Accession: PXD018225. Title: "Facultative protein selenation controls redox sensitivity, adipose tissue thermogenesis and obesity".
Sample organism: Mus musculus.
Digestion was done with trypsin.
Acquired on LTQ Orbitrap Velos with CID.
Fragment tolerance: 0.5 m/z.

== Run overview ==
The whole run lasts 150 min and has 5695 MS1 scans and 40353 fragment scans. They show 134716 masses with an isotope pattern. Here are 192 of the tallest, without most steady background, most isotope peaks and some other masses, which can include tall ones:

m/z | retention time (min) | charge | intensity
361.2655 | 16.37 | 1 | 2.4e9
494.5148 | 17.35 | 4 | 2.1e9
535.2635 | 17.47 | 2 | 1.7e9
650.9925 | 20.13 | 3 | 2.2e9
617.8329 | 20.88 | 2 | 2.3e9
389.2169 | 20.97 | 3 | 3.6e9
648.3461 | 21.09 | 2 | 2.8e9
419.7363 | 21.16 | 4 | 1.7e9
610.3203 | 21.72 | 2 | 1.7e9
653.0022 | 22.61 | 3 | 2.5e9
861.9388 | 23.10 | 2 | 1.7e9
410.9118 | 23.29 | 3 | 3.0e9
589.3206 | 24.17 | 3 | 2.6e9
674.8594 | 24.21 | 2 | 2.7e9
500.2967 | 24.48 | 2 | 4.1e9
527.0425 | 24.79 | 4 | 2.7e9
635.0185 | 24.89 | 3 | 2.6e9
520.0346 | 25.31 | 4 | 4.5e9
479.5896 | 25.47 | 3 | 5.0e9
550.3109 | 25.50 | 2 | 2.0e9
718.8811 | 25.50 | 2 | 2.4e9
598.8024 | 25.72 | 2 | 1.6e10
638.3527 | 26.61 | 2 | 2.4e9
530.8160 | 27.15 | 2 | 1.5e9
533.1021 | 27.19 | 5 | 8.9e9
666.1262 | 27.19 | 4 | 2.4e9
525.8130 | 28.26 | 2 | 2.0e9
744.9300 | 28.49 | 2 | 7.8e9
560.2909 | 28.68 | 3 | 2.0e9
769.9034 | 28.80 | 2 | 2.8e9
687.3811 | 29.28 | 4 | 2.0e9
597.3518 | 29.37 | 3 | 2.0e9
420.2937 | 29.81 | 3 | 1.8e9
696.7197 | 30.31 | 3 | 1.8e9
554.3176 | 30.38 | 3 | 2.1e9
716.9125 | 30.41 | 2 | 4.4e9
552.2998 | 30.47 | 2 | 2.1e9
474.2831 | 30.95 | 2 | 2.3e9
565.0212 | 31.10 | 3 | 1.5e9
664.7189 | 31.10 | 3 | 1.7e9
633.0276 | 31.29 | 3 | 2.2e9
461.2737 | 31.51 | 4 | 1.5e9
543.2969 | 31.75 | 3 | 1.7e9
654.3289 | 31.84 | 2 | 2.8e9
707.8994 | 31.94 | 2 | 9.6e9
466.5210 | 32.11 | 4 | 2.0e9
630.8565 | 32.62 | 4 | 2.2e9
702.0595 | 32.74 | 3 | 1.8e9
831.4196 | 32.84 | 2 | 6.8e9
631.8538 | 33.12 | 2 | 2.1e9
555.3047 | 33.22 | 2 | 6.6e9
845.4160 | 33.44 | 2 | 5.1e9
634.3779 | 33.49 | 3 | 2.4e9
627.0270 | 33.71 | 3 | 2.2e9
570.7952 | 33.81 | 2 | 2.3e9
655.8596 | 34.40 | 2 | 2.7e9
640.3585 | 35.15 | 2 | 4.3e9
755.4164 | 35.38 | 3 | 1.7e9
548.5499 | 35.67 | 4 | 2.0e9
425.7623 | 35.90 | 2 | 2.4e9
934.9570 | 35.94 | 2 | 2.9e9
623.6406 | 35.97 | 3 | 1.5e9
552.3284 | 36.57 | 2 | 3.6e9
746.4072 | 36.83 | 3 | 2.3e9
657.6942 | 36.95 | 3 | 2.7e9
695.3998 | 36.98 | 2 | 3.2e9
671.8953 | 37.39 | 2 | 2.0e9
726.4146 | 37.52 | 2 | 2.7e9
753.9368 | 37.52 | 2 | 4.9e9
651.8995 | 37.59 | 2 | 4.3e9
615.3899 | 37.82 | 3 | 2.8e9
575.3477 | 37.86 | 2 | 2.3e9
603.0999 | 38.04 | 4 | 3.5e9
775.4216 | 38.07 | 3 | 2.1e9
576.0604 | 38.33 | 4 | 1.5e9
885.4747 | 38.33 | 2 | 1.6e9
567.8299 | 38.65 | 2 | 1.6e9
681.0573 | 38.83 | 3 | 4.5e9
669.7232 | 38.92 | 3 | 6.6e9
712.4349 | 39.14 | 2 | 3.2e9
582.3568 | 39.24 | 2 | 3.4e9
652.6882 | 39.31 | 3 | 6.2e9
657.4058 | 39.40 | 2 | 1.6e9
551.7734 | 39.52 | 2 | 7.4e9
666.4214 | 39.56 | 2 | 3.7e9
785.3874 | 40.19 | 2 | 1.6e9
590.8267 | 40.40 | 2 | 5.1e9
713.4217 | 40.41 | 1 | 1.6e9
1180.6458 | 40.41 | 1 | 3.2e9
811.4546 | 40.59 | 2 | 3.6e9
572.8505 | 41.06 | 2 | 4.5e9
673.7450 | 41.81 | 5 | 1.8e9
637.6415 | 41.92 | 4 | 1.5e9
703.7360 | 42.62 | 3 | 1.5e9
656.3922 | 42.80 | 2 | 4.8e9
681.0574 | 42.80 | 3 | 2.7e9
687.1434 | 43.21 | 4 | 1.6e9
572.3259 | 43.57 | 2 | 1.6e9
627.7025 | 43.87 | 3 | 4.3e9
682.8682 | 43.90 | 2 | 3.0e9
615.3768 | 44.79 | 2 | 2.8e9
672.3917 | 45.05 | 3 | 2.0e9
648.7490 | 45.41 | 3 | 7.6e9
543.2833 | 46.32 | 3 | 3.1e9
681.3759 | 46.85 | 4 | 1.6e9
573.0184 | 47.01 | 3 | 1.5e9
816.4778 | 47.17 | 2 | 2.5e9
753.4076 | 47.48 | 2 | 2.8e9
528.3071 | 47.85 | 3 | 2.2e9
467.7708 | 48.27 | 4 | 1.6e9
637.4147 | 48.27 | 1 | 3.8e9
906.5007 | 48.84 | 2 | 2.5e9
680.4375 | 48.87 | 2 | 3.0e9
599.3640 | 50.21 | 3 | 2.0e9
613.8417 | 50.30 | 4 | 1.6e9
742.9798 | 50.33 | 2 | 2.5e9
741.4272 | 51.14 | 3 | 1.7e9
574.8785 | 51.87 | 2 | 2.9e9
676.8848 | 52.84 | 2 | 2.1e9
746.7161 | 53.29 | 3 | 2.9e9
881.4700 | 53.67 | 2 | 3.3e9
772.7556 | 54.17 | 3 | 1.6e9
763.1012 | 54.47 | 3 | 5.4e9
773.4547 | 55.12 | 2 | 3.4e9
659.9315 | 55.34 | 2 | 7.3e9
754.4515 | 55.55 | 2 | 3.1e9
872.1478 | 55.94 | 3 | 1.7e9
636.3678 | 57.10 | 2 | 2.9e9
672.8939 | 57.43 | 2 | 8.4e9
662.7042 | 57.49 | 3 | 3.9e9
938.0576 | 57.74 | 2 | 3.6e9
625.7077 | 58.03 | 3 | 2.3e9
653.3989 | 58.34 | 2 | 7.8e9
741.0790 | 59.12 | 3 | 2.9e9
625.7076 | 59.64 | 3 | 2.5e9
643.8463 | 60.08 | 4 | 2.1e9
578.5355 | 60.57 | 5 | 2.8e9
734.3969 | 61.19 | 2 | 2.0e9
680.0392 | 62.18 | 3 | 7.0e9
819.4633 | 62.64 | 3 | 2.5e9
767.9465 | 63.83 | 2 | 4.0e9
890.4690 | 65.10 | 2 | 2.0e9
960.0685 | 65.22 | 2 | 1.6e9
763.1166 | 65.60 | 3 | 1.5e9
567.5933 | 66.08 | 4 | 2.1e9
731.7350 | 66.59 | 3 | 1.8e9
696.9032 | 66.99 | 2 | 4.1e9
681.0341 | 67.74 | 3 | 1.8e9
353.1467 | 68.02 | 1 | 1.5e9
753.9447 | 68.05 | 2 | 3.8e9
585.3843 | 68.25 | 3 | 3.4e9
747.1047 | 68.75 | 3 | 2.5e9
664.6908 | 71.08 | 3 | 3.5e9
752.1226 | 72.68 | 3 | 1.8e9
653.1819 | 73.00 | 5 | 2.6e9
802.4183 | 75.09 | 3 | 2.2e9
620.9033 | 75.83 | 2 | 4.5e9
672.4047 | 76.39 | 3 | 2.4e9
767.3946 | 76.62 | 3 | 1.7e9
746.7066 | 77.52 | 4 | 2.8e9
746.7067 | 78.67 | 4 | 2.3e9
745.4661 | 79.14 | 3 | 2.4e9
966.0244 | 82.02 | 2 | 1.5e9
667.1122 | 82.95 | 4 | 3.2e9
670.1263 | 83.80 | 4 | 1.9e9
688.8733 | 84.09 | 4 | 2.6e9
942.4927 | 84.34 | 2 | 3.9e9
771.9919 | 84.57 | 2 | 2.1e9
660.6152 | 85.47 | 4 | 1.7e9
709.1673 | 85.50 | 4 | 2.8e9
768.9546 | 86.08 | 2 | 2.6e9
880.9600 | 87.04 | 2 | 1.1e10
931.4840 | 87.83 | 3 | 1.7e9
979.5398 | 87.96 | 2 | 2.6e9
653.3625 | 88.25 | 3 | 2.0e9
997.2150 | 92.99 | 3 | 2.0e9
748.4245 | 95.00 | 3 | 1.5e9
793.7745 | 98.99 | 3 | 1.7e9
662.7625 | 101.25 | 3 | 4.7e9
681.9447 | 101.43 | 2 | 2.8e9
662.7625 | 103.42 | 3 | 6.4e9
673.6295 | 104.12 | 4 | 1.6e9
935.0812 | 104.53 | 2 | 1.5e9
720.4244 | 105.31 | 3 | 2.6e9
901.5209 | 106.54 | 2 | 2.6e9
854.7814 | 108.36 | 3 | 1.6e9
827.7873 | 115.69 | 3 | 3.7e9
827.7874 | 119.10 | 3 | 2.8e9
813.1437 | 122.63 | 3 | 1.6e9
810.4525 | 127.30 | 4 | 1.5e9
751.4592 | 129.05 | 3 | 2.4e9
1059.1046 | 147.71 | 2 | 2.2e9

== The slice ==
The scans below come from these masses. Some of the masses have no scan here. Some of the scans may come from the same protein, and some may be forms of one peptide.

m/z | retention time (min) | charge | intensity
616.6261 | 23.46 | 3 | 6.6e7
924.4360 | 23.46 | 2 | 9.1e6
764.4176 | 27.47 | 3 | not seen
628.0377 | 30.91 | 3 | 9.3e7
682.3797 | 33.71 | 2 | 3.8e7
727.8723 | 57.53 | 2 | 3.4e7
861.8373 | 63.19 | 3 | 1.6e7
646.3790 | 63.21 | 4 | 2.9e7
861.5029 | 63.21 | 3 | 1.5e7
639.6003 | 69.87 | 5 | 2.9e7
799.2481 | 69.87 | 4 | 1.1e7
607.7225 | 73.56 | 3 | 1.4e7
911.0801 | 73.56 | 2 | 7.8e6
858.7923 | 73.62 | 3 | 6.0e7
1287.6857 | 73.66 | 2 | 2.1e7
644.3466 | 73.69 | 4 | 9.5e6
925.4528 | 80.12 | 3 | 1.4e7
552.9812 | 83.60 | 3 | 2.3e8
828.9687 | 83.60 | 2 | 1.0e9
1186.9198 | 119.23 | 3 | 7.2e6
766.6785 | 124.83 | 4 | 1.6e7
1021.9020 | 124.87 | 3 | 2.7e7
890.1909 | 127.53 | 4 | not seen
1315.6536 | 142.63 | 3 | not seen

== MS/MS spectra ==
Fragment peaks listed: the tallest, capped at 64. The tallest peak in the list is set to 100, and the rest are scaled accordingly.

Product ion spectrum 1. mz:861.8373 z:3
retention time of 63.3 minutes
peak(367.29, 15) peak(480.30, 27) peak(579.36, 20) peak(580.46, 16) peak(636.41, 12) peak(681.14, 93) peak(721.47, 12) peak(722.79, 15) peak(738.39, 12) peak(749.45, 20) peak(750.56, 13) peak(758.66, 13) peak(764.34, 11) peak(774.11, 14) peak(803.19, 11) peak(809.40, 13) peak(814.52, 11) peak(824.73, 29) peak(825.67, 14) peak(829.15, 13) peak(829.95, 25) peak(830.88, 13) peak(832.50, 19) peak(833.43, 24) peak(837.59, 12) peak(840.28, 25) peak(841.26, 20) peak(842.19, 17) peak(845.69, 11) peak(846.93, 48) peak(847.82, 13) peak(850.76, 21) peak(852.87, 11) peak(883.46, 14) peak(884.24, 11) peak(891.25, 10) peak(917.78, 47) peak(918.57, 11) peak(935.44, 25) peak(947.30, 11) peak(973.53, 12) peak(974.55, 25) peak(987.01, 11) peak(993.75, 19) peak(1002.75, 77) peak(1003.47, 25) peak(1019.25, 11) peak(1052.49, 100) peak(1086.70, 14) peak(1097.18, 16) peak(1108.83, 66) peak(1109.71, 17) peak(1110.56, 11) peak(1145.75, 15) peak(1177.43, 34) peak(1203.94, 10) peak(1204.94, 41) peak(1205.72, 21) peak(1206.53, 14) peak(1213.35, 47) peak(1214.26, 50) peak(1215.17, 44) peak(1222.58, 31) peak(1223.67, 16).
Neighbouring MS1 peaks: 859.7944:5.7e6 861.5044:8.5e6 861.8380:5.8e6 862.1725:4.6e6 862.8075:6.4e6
Fragment matches: 758.66 y4+, 973.53 y6+, 1145.75 y8+, 681.14 y10++, 738.39 y11++, 774.11 y12++, 824.73 y13++, 917.78 y14++, 1002.75 y16++, 1052.49 y17++, 1108.83 y18++, 367.29 b1+, 480.30 b2+, 579.36 b3+, 636.41 b4+, 749.45 b5+, 935.44 b6+, 1222.58 b9+, 1204.94 b18++, 846.93 b14-H2O++, 721.47 a5+, 1223.67 b9+ 13C
Rank 1: (tmt)-HLVGLWTADNTTATNLLK(tmt)R via the M+1 peak
Match confidence: near certain
Protein: DnaJ heat shock protein family (Hsp40) member C13 (Dnajc13, D4AFX7)

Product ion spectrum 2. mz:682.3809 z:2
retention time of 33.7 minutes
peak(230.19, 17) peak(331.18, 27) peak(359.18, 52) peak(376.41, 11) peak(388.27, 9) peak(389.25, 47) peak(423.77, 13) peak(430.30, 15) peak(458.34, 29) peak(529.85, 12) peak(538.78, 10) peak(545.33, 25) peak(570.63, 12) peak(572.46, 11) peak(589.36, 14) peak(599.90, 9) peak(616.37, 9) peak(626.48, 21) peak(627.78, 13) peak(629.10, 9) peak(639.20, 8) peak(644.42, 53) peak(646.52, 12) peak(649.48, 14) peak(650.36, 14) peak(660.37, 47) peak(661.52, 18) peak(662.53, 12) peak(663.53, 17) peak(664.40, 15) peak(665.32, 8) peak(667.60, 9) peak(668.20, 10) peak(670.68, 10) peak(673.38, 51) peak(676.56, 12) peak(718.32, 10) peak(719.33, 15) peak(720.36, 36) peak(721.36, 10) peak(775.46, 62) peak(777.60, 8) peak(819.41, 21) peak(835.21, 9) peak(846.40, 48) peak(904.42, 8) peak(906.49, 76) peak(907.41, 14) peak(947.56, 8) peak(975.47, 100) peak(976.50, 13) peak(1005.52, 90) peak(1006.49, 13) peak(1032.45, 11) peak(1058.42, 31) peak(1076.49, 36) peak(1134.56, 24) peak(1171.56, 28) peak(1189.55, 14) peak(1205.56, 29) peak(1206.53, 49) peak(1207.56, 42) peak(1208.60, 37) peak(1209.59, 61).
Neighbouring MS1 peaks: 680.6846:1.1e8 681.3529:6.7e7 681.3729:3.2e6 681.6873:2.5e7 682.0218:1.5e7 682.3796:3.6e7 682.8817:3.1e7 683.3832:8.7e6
Fragment matches: 389.25 y3+, 589.36 y5+, 720.36 y6+, 819.41 y7+, 906.49 y8+, 1005.52 y9+, 359.18 b1+, 458.34 b2+, 545.33 b3+, 644.42 b4+, 775.46 b5+, 846.40 b6+, 975.47 b7+, 1076.49 b8+, 1189.55 b9+, 1171.56 b9-H2O+, 331.18 a1+, 430.30 a2+, 616.37 a4+, 673.38 precursor-H2O++, 721.36 y6+ 13C, 907.41 y8+ 13C, 976.50 b7+ 13C, 1006.49 y9+ 13C
Rank 1: (tmt)-EVSVMAETIR
Match confidence: near certain
Protein: 3'-5' exoribonuclease HELZ2 (Helz2, E9QAM5)

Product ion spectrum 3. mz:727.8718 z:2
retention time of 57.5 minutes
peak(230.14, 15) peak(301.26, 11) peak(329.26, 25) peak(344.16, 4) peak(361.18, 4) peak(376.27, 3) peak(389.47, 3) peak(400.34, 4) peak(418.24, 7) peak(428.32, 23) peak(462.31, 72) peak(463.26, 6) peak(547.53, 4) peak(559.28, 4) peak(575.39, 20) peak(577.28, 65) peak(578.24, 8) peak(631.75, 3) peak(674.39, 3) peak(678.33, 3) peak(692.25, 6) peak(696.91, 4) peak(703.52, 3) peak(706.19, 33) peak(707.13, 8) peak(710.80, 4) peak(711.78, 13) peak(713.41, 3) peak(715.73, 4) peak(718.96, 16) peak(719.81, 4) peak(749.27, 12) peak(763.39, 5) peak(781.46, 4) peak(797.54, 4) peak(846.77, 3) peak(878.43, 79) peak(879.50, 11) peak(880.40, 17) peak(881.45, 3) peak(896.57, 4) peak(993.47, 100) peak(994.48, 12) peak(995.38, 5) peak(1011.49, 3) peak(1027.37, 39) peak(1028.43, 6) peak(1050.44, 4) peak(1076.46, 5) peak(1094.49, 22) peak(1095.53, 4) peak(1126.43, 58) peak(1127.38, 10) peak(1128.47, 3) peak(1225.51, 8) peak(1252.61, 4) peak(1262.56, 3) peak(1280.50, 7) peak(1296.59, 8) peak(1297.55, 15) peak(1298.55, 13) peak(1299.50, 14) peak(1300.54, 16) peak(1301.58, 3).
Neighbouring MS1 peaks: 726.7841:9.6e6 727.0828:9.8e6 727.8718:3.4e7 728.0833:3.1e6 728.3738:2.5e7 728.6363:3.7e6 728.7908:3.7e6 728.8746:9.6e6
Fragment matches: 361.18 y2+, 462.31 y3+, 577.28 y4+, 692.25 y5+, 749.27 y6+, 880.40 y7+, 1027.37 y8+, 1126.43 y9+, 329.26 b1+, 428.32 b2+, 575.39 b3+, 763.39 b5+, 878.43 b6+, 993.47 b7+, 1094.49 b8+, 1280.50 b9+, 344.16 y2-NH3+, 559.28 y4-H2O+, 674.39 y5-H2O+, 1076.46 b8-H2O+, 1262.56 b9-H2O+, 301.26 a1+, 400.34 a2+, 678.33 a4+, 1252.61 a9+, 718.96 precursor-H2O++, 463.26 y3+ 13C, 578.24 y4+ 13C, 879.50 b6+ 13C, 881.45 y7+ 13C, 994.48 b7+ 13C, 1028.43 y8+ 13C, 1095.53 b8+ 13C, 1127.38 y9+ 13C
Rank 1: (tmt)-VVFMGDDTWR
Match confidence: near certain
Protein: GPI ethanolamine phosphate transferase 3, catalytic subunit (Pigo, Q9JJI6)

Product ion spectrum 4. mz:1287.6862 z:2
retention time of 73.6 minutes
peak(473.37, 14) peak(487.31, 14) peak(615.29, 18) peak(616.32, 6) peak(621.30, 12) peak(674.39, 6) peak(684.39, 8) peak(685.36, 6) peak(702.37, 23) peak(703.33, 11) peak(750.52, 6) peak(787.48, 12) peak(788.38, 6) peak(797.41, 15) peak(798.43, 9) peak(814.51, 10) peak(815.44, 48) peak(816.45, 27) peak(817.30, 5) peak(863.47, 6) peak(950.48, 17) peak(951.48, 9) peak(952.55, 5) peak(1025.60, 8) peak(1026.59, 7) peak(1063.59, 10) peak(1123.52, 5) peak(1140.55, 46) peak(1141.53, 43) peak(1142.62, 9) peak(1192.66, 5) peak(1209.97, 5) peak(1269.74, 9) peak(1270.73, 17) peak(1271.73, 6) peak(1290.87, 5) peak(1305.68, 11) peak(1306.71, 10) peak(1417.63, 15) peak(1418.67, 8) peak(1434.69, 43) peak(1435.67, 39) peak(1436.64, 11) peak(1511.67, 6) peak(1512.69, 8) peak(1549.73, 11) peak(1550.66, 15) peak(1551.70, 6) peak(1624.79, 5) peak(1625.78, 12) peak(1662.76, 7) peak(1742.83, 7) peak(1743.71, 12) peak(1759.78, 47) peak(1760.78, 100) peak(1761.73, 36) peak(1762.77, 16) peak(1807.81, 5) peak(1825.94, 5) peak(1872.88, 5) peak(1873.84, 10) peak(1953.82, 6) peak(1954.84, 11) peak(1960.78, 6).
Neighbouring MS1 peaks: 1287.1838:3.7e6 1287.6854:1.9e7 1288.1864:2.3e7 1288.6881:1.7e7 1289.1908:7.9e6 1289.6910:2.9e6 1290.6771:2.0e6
Fragment matches: 621.30 y3+, 750.52 y4+, 863.47 y5+, 950.48 y6+, 1063.59 y7+, 1305.68 y9+, 1434.69 y10+, 1549.73 y11+, 1662.76 y12+, 1759.78 y13+, 1872.88 y14+, 487.31 b2+, 615.29 b3+, 702.37 b4+, 815.44 b5+, 1025.60 b7+, 1140.55 b8+, 1269.74 b9+, 1511.67 b11+, 1624.79 b12+, 1953.82 b15+, 1417.63 y10-NH3+, 1742.83 y13-NH3+, 684.39 b4-H2O+, 797.41 b5-H2O+, 1123.52 b8-NH3+, 1807.81 b14-NH3+, 674.39 a4+, 787.48 a5+, 616.32 b3+ 13C, 703.33 b4+ 13C, 816.45 b5+ 13C, 951.48 y6+ 13C, 1026.59 b7+ 13C, 1306.71 y9+ 13C, 1418.67 y10-NH3+ 13C, 1435.67 y10+ 13C
Rank 1: (tmt)-QEQSLPIDENQLSLEMNK(tmt)
Match confidence: near certain
Protein: Neprilysin (Mme, Q61391)

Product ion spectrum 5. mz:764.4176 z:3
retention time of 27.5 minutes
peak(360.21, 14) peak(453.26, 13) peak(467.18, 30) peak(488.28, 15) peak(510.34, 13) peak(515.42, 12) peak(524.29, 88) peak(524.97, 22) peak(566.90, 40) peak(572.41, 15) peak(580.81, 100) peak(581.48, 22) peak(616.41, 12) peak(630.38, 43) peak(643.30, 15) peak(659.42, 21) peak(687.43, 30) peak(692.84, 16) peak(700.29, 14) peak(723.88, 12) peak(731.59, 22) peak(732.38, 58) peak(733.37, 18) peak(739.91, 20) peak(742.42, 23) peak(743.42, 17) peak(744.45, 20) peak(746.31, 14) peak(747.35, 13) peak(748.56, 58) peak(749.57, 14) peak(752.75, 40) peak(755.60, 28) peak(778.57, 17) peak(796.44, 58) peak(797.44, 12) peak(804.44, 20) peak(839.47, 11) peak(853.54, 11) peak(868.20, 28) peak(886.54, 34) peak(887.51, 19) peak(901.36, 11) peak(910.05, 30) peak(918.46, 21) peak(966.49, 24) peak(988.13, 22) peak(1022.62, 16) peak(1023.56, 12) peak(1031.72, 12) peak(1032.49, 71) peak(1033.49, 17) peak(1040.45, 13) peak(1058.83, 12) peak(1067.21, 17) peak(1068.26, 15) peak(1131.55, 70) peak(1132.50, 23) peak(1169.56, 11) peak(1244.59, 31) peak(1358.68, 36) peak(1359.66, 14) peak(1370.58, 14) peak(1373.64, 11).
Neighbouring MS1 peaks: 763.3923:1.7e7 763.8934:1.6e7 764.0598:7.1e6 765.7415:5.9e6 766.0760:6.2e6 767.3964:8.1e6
Fragment matches: 360.21 y3+, 804.44 y7+, 918.46 y8+, 1032.49 y9+, 1131.55 y10+, 1244.59 y11+, 1358.68 y12+, 748.56 y13++, 659.42 b5+, 796.44 b6+, 467.18 b7++, 524.29 b8++, 580.81 b9++, 630.38 b10++, 1373.64 b11+, 687.43 b11++, 744.45 b12++, 853.54 b14++, 910.05 b15++, 966.49 b16++, 797.44 b6+ 13C, 1033.49 y9+ 13C, 1132.50 y10+ 13C, 1359.66 y12+ 13C
Rank 1: (tmt)-GATLSHHNIVNNSMLIGQR
Match confidence: near certain
Protein: Medium-chain acyl-CoA ligase ACSF2, mitochondrial (Acsf2, Q8VCW8)

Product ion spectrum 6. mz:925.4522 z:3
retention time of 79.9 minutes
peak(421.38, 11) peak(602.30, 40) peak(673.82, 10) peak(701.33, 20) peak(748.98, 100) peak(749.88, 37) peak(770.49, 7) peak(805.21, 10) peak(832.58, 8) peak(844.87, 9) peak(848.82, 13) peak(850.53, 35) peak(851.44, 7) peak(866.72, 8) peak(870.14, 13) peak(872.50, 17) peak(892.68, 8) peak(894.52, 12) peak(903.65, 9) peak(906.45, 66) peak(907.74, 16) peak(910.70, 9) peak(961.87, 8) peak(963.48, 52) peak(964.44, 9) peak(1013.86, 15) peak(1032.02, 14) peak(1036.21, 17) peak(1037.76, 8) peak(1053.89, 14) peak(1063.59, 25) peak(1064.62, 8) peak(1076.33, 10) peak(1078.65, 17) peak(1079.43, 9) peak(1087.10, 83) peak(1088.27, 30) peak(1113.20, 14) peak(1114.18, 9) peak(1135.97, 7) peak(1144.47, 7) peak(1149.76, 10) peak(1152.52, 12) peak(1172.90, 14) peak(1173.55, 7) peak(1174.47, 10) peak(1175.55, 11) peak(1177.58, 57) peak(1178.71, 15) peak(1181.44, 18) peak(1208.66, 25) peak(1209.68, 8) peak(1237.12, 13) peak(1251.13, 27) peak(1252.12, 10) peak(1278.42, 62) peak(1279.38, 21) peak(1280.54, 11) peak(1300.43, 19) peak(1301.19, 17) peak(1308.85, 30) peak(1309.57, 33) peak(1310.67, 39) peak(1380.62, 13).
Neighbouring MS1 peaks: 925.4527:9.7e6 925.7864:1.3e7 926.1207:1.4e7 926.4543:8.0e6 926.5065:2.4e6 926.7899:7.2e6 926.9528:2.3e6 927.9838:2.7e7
Fragment matches: 906.45 y8+, 963.48 y9+, 748.98 y13++, 1037.76 y17++, 1087.10 y18++, 1144.47 y19++, 1172.90 y20++, 1208.66 y21++, 602.30 b4+, 701.33 b5+, 1278.42 b9+, 848.82 b12++, 1013.86 b16++, 1063.59 b17++, 1113.20 b18++, 1177.58 b19++, 1251.13 b20++, 1380.62 y12-NH3+, 1078.65 y10+ or y18-NH3++, 964.44 y9+ 13C, 1279.38 b9+ 13C
Rank 1: (tmt)-EAGDVC(nem)YADVYRDGTGVVEFVR
Match confidence: near certain
Protein: Serine/arginine-rich splicing factor 1 (Srsf1, Q6PDM2)

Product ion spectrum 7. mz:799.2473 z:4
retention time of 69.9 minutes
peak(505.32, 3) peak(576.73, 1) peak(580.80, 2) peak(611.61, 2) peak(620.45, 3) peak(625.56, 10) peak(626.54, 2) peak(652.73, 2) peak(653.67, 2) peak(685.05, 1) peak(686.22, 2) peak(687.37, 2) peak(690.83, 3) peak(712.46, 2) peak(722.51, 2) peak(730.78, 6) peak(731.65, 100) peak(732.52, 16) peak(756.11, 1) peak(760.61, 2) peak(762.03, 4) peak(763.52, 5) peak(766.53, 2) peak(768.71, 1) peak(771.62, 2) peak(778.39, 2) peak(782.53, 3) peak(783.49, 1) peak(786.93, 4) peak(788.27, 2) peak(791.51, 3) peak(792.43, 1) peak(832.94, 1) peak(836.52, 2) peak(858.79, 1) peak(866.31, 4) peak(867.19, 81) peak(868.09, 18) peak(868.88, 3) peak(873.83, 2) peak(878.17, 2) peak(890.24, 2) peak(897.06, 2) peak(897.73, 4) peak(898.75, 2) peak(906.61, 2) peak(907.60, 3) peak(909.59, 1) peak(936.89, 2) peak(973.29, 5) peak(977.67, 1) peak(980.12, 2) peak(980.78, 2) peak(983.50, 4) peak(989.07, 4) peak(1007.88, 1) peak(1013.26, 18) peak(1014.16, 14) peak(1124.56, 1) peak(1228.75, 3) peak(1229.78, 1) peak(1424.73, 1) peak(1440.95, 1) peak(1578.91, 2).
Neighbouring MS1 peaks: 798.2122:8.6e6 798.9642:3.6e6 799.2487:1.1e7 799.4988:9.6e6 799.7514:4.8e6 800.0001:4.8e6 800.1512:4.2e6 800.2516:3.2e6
Fragment matches: 505.32 y2+, 620.45 y3+, 712.46 y8++, 762.03 y9++, 867.19 y11++, 973.29 y13++, 625.56 b5++, 731.65 b7++
Rank 1: (tmt)-TK(tmt)FGK(tmt)PDPIVSVIFK(tmt)DEK(tmt)
Match confidence: near certain
Protein: Myoferlin (Myof, Q69ZN7)

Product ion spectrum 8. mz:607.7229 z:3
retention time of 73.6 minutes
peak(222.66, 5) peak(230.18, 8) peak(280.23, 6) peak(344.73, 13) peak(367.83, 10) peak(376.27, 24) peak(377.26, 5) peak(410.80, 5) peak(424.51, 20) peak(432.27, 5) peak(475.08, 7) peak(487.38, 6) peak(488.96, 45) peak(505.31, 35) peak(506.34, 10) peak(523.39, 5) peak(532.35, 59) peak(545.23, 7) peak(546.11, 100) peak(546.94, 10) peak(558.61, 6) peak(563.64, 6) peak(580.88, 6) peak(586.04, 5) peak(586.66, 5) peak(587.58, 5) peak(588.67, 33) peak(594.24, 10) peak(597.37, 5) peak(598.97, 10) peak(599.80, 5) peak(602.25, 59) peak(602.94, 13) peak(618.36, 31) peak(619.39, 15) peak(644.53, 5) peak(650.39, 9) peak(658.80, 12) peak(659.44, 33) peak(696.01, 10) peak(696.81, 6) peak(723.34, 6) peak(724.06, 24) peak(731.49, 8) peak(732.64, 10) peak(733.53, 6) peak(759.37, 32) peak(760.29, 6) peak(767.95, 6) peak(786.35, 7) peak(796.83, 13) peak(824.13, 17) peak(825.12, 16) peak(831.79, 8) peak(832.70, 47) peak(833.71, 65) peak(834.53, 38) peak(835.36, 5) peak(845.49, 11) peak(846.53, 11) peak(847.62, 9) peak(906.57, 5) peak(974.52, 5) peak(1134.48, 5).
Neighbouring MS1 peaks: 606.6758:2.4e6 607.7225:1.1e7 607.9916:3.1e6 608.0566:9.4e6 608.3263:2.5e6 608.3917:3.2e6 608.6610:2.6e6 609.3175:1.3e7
Fragment matches: 376.27 y1+, 505.31 y2+, 618.36 y3+, 731.49 y4+, 845.49 y5+, 974.52 y6+, 367.83 b2++, 424.51 b3++, 488.96 b4++, 546.11 b5++, 658.80 b7++, 723.34 b8++, 487.38 y2-H2O+, 650.39 b7-NH3++ or b7-H2O++, 377.26 y1+ 13C, 506.34 y2+ 13C, 619.39 y3+ 13C
Rank 1: (tmt)-K(tmt)FLENLLEK(tmt)
Match confidence: near certain
Protein: DnaJ heat shock protein family (Hsp40) member C13 (Dnajc13, D4AFX7)

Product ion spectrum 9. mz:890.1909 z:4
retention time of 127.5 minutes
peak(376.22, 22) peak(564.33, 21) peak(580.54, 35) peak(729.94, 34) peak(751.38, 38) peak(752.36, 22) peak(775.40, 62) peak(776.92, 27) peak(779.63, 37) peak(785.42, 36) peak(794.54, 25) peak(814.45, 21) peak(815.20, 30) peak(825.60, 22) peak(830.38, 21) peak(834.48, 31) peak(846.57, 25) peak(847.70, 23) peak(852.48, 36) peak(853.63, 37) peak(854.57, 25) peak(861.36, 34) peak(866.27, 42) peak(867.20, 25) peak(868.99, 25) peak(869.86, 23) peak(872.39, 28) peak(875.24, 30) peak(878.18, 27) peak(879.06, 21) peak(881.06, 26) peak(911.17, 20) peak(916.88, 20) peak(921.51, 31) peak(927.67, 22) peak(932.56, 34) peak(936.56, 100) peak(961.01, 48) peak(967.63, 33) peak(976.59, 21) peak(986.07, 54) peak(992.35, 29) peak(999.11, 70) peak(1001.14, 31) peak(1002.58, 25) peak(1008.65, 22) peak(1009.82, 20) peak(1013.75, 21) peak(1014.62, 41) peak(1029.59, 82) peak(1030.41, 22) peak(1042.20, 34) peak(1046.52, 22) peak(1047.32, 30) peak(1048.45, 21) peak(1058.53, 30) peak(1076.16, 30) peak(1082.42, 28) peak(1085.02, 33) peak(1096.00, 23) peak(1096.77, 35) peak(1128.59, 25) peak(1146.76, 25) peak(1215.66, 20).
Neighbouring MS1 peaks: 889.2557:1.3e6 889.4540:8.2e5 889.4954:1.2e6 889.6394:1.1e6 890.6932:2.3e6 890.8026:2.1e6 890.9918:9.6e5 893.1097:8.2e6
Fragment matches: 376.22 y1+, 564.33 y3+, 779.63 y11++, 986.07 y15++, 1029.59 y16++, 751.38 b5+, 852.48 b6+, 1128.59 b8+, 1001.14 b16++, 999.11 b24+++, 1058.53 y7-H2O+, 936.56 y14++ or y22+++, 1215.66 y19++ or a9+, 752.36 b5+ 13C
Rank 1: (tmt)-GFGFITFEDEQSVDQAVNMHFHDIMGK(tmt)
Match confidence: near certain
Protein: DAZ-associated protein 1 (Dazap1, Q9JII5)

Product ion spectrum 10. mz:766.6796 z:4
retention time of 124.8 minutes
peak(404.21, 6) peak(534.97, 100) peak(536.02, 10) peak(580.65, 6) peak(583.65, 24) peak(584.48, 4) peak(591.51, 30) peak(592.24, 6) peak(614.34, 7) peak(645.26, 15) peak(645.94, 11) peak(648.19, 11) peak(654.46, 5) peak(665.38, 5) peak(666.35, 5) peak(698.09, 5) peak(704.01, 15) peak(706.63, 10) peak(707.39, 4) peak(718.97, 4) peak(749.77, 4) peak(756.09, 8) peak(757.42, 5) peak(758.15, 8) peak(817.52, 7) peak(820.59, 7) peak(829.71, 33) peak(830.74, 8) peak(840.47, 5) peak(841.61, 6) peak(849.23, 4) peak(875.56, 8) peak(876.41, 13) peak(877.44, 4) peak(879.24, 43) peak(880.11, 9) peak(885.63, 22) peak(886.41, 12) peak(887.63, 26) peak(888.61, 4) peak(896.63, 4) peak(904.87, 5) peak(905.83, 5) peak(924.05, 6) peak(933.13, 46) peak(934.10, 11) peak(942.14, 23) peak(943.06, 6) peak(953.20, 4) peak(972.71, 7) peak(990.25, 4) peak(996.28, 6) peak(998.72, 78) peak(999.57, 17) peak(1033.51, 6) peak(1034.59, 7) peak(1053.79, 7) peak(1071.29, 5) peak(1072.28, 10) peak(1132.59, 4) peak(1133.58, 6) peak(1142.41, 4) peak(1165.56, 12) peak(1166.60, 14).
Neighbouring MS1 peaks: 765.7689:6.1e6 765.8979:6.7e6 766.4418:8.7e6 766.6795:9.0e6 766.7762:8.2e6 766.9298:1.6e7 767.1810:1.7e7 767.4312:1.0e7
Fragment matches: 404.21 y3+, 614.34 y5+, 534.97 y7++, 591.51 y8++, 648.19 y9++, 756.09 y11++, 829.71 y12++, 879.24 y13++, 996.28 y15++, 1053.79 y16++, 758.15 b5+, 704.01 b11++, 885.63 b14++, 942.14 b15++, 998.72 b16++, 876.41 b14-H2O++, 933.13 b15-H2O++
Rank 1: (tmt)-GVEENSLDSFVFDTLIPK(tmt)PITQR
Match confidence: near certain
Protein: Neuron navigator 3 (Nav3, Q80TN7)

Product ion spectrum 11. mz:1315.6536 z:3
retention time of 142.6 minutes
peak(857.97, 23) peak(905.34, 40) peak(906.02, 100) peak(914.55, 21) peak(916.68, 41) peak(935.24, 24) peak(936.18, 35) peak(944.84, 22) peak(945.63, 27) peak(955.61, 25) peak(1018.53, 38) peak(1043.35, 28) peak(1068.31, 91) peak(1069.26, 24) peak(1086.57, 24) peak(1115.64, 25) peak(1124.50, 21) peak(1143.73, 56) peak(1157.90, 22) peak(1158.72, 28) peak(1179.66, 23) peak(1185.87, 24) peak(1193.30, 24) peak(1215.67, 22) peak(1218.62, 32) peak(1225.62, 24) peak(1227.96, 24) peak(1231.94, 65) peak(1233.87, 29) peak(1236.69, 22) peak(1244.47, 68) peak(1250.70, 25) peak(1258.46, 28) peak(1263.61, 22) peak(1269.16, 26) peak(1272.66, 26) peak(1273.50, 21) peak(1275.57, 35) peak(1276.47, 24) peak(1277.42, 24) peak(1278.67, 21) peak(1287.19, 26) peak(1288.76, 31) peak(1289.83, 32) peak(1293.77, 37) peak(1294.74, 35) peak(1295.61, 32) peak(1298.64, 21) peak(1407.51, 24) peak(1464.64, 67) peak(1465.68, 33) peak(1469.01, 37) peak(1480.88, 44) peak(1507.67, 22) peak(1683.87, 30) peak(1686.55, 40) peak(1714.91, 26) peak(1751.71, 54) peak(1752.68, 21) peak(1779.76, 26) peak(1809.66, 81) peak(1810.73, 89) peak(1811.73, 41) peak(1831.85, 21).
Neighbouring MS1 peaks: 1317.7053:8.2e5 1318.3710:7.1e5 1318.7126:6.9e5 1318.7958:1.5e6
Fragment matches: 1407.51 y11+, 1464.64 y12+, 1809.66 y15+, 1686.55 y31++, 914.55 b8+, 1215.67 b11+, 1831.85 b17+, 916.68 b17++, 944.84 b18++, 1018.53 b19++, 1068.31 b20++, 1269.16 b24++, 1298.64 b12-H2O+, 1714.91 b16-H2O+, 936.18 b18-H2O++, 1086.57 a10+, 1465.68 y12+ 13C, 1810.73 y15+ 13C
Rank 1: (tmt)-IAASGGEVEATTGETEVGFVPTFGPC(nem)YLNLYGSPR via the M+1 peak
Match confidence: toss-up
Protein: Myoferlin (Myof, Q69ZN7), if the peptide is right

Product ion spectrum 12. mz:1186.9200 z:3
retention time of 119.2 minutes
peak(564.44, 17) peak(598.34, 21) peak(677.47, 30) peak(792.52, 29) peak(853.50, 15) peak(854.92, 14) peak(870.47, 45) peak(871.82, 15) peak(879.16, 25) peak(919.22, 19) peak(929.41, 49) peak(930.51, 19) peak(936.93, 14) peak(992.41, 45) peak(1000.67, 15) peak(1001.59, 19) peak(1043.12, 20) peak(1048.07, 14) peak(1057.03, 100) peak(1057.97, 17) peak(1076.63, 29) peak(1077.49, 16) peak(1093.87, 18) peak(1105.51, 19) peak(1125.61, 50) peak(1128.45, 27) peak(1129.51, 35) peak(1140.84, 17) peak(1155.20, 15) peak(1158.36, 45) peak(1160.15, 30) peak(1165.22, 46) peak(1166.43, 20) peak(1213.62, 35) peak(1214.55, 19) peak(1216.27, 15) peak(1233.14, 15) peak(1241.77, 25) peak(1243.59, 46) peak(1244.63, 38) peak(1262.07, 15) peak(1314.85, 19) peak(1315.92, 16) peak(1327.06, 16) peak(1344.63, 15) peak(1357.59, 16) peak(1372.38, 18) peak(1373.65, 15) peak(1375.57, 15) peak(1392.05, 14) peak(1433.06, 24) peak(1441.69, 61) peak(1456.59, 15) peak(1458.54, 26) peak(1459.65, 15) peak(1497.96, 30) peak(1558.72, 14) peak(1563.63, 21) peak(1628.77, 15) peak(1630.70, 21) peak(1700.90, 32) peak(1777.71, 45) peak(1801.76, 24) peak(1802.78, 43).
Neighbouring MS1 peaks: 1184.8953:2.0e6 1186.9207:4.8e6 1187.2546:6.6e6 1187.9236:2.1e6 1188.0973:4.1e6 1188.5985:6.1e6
Fragment matches: 564.44 y3+, 677.47 y4+, 792.52 y5+, 929.41 y6+, 1076.63 y7+, 1213.62 y8+, 1344.63 y9+, 1558.72 y11+, 1093.87 y17++, 1158.36 y18++, 1216.27 y19++, 1128.45 b8+, 1243.59 b9+, 1801.76 b14+, 1441.69 b23++, 1233.14 b20-H2O++, 936.93 y14++ or y22+++, 1563.63 b25++ or y25++, 930.51 y6+ 13C, 1077.49 y7+ 13C, 1214.55 y8+ 13C, 1244.63 b9+ 13C
Rank 1: (tmt)-GFGFITFEDEQSVDQAVN(deam)MHFHDIMGK(tmt)
Match confidence: toss-up
Competing matches: (tmt)-GFGFITFEDEQSVDQAVNMHFHDIMGK(tmt) via the M+1 peak (long shot); (tmt)-GFGFITFEDEQSVDQ(deam)AVNMHFHDIMGK(tmt) (long shot)
Protein: DAZ-associated protein 1 (Dazap1, Q9JII5)

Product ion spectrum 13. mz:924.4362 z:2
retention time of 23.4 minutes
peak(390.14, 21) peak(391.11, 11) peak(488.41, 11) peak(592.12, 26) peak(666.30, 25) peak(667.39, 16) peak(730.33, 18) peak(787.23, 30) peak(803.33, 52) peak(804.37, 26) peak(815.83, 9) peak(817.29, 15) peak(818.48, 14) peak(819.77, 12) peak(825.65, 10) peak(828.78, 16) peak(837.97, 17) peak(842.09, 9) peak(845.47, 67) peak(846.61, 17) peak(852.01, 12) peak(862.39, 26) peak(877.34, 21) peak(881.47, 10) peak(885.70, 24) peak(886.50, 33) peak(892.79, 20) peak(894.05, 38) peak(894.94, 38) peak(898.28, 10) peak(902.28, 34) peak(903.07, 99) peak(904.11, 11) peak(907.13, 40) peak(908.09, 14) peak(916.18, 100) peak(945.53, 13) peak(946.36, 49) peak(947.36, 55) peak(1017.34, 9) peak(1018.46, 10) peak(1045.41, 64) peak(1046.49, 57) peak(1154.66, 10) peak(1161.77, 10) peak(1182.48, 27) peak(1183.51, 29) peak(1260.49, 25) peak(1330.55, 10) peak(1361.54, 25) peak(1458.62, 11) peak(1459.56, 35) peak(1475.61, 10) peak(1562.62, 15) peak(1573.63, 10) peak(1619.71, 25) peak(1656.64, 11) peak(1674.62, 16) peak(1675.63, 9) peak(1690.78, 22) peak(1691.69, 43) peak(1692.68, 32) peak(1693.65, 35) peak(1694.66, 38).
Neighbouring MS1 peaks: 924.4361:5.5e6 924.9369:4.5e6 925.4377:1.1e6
Fragment matches: 390.14 y3+, 666.30 y5+, 803.33 y6+, 902.28 y7+, 817.29 b5+, 946.36 b6+, 1045.41 b7+, 1182.48 b8+, 1458.62 b10+, 1656.64 b12-NH3+, 916.18 precursor-NH3++, 804.37 y6+ 13C
Rank 1: (tmt)-GSNTC(nem)EVHFENTR
Match confidence: near certain
Protein: Complex I assembly factor ACAD9, mitochondrial (Acad9, Q8JZN5)

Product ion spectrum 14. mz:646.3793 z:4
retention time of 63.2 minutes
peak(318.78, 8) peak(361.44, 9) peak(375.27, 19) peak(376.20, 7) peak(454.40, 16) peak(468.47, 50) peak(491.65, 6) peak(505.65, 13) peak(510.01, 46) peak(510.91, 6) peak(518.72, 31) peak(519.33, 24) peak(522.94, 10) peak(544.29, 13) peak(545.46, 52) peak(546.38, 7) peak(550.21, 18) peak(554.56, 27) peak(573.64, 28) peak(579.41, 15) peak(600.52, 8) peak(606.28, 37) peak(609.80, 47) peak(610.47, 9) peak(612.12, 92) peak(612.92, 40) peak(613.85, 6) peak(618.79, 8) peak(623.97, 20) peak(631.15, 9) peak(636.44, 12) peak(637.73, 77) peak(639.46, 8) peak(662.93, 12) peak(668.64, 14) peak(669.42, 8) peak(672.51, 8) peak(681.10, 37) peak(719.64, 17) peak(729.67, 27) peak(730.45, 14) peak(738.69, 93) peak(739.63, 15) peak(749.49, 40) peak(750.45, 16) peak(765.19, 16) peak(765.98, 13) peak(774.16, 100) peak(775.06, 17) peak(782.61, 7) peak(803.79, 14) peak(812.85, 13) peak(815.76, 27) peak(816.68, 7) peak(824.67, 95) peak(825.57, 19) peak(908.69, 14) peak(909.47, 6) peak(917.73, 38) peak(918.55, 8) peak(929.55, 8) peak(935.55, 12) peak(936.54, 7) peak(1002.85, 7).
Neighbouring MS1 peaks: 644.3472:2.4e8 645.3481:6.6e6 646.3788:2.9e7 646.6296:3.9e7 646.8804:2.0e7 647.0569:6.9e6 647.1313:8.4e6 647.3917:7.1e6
Fragment matches: 522.94 y7++, 573.64 y8++, 623.97 y9++, 681.10 y10++, 738.69 y11++, 774.16 y12++, 824.67 y13++, 550.21 y13+++, 917.73 y14++, 1002.85 y16++, 579.41 b3+, 636.44 b4+, 318.78 b4++, 749.49 b5+, 375.27 b5++, 935.55 b6+, 468.47 b6++, 518.72 b7++, 554.56 b8++, 719.64 b11++, 612.12 b9++ or y14+++, 750.45 b5+ 13C, 936.54 b6+ 13C
Rank 1: (tmt)-HLVGLWTADNTTATNLLK(tmt)R
Match confidence: near certain
Protein: DnaJ heat shock protein family (Hsp40) member C13 (Dnajc13, D4AFX7)

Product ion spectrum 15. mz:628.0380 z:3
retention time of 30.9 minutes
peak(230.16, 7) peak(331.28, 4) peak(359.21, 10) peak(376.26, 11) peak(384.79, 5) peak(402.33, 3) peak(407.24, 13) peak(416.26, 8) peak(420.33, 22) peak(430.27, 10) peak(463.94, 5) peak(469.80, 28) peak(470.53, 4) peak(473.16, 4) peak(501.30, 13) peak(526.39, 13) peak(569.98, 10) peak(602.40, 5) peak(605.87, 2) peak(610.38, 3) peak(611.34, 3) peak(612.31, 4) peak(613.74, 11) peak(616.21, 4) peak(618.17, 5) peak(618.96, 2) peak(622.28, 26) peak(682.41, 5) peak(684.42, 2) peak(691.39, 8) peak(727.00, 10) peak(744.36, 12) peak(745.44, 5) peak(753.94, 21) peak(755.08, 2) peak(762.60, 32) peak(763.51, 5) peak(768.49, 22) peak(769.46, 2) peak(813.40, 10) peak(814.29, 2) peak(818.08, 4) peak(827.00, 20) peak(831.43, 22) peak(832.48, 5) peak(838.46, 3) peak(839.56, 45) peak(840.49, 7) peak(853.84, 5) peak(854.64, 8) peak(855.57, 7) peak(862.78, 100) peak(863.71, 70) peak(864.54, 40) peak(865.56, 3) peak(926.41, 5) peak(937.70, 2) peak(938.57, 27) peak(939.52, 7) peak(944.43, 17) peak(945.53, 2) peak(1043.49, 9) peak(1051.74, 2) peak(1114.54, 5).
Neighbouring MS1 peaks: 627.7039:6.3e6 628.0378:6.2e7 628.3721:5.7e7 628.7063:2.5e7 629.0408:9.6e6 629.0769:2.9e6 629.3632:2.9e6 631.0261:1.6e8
Fragment matches: nothing assigned
Rank 1: not identified

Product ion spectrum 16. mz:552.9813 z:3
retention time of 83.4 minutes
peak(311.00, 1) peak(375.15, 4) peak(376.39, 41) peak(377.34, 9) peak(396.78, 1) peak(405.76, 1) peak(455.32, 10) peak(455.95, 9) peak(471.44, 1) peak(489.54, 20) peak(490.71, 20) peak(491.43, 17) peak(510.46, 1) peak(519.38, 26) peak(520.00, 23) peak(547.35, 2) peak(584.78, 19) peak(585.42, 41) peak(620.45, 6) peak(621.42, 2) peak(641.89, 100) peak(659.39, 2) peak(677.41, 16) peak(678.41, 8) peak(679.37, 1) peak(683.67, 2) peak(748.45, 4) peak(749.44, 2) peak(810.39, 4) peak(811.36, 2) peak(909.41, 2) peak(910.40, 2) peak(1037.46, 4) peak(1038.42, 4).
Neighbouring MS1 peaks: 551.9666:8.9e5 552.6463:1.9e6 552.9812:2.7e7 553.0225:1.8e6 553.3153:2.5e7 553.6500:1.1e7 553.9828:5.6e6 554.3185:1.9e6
Fragment matches: 376.39 y1+, 489.54 y2+, 620.45 y3+, 677.41 y4+, 748.45 y5+, 810.39 b6+, 909.41 b7+, 455.32 b7++, 1037.46 b9+, 519.38 b9++, 584.78 b10++, 621.42 y3+ 13C, 678.41 y4+ 13C, 749.44 y5+ 13C, 811.36 b6+ 13C
Rank 1: (tmt)-FSMGSAVAGMLK(tmt)
Match confidence: near certain
Protein: Complex I assembly factor ACAD9, mitochondrial (Acad9, Q8JZN5)

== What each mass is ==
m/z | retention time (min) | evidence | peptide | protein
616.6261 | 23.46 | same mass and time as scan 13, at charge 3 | (tmt)-GSNTC(nem)EVHFENTR | Acad9
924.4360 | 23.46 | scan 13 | (tmt)-GSNTC(nem)EVHFENTR | Acad9
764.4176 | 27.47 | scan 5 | (tmt)-GATLSHHNIVNNSMLIGQR | Acsf2
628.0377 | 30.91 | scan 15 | unassigned | -
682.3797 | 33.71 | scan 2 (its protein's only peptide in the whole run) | (tmt)-EVSVMAETIR | Helz2 (rests on one peptide)
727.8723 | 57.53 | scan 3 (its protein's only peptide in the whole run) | (tmt)-VVFMGDDTWR | Pigo (rests on one peptide)
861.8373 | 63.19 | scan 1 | (tmt)-HLVGLWTADNTTATNLLK(tmt)R via the M+1 peak | Dnajc13
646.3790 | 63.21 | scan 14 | (tmt)-HLVGLWTADNTTATNLLK(tmt)R | Dnajc13
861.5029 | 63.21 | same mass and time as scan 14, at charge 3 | (tmt)-HLVGLWTADNTTATNLLK(tmt)R | Dnajc13
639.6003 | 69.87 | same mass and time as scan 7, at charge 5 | (tmt)-TK(tmt)FGK(tmt)PDPIVSVIFK(tmt)DEK(tmt) | Myof
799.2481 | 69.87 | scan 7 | (tmt)-TK(tmt)FGK(tmt)PDPIVSVIFK(tmt)DEK(tmt) | Myof
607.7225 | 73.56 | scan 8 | (tmt)-K(tmt)FLENLLEK(tmt) | Dnajc13
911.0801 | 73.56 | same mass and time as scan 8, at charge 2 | (tmt)-K(tmt)FLENLLEK(tmt) | Dnajc13
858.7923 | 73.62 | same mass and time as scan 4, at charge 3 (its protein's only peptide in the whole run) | (tmt)-QEQSLPIDENQLSLEMNK(tmt) | Mme (rests on one peptide)
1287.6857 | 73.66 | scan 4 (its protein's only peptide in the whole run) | (tmt)-QEQSLPIDENQLSLEMNK(tmt) | Mme (rests on one peptide)
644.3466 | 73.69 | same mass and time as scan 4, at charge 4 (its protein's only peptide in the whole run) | (tmt)-QEQSLPIDENQLSLEMNK(tmt) | Mme (rests on one peptide)
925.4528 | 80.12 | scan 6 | (tmt)-EAGDVC(nem)YADVYRDGTGVVEFVR | Srsf1
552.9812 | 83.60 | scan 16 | (tmt)-FSMGSAVAGMLK(tmt) | Acad9
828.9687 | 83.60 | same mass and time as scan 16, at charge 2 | (tmt)-FSMGSAVAGMLK(tmt) | Acad9
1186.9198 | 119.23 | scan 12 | (tmt)-GFGFITFEDEQSVDQAVN(deam)MHFHDIMGK(tmt) (uncertain) | Dazap1
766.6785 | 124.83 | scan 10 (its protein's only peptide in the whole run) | (tmt)-GVEENSLDSFVFDTLIPK(tmt)PITQR | Nav3 (rests on one peptide)
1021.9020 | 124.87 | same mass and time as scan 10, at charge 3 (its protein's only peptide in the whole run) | (tmt)-GVEENSLDSFVFDTLIPK(tmt)PITQR | Nav3 (rests on one peptide)
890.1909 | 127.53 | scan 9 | (tmt)-GFGFITFEDEQSVDQAVNMHFHDIMGK(tmt) | Dazap1
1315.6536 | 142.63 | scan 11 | (tmt)-IAASGGEVEATTGETEVGFVPTFGPC(nem)YLNLYGSPR via the M+1 peak (uncertain) | Myof, if the peptide is right

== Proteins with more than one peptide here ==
- Scans 1, 8 and 14: 2 peptides of DnaJ heat shock protein family (Hsp40) member C13 (Dnajc13, D4AFX7). These scans cover residues 506-514 and 636-654 of its 2248 residues.
- Scans 13 and 16: 2 peptides of Complex I assembly factor ACAD9, mitochondrial (Acad9, Q8JZN5). These scans cover residues 271-283 and 309-320 of its 625 residues.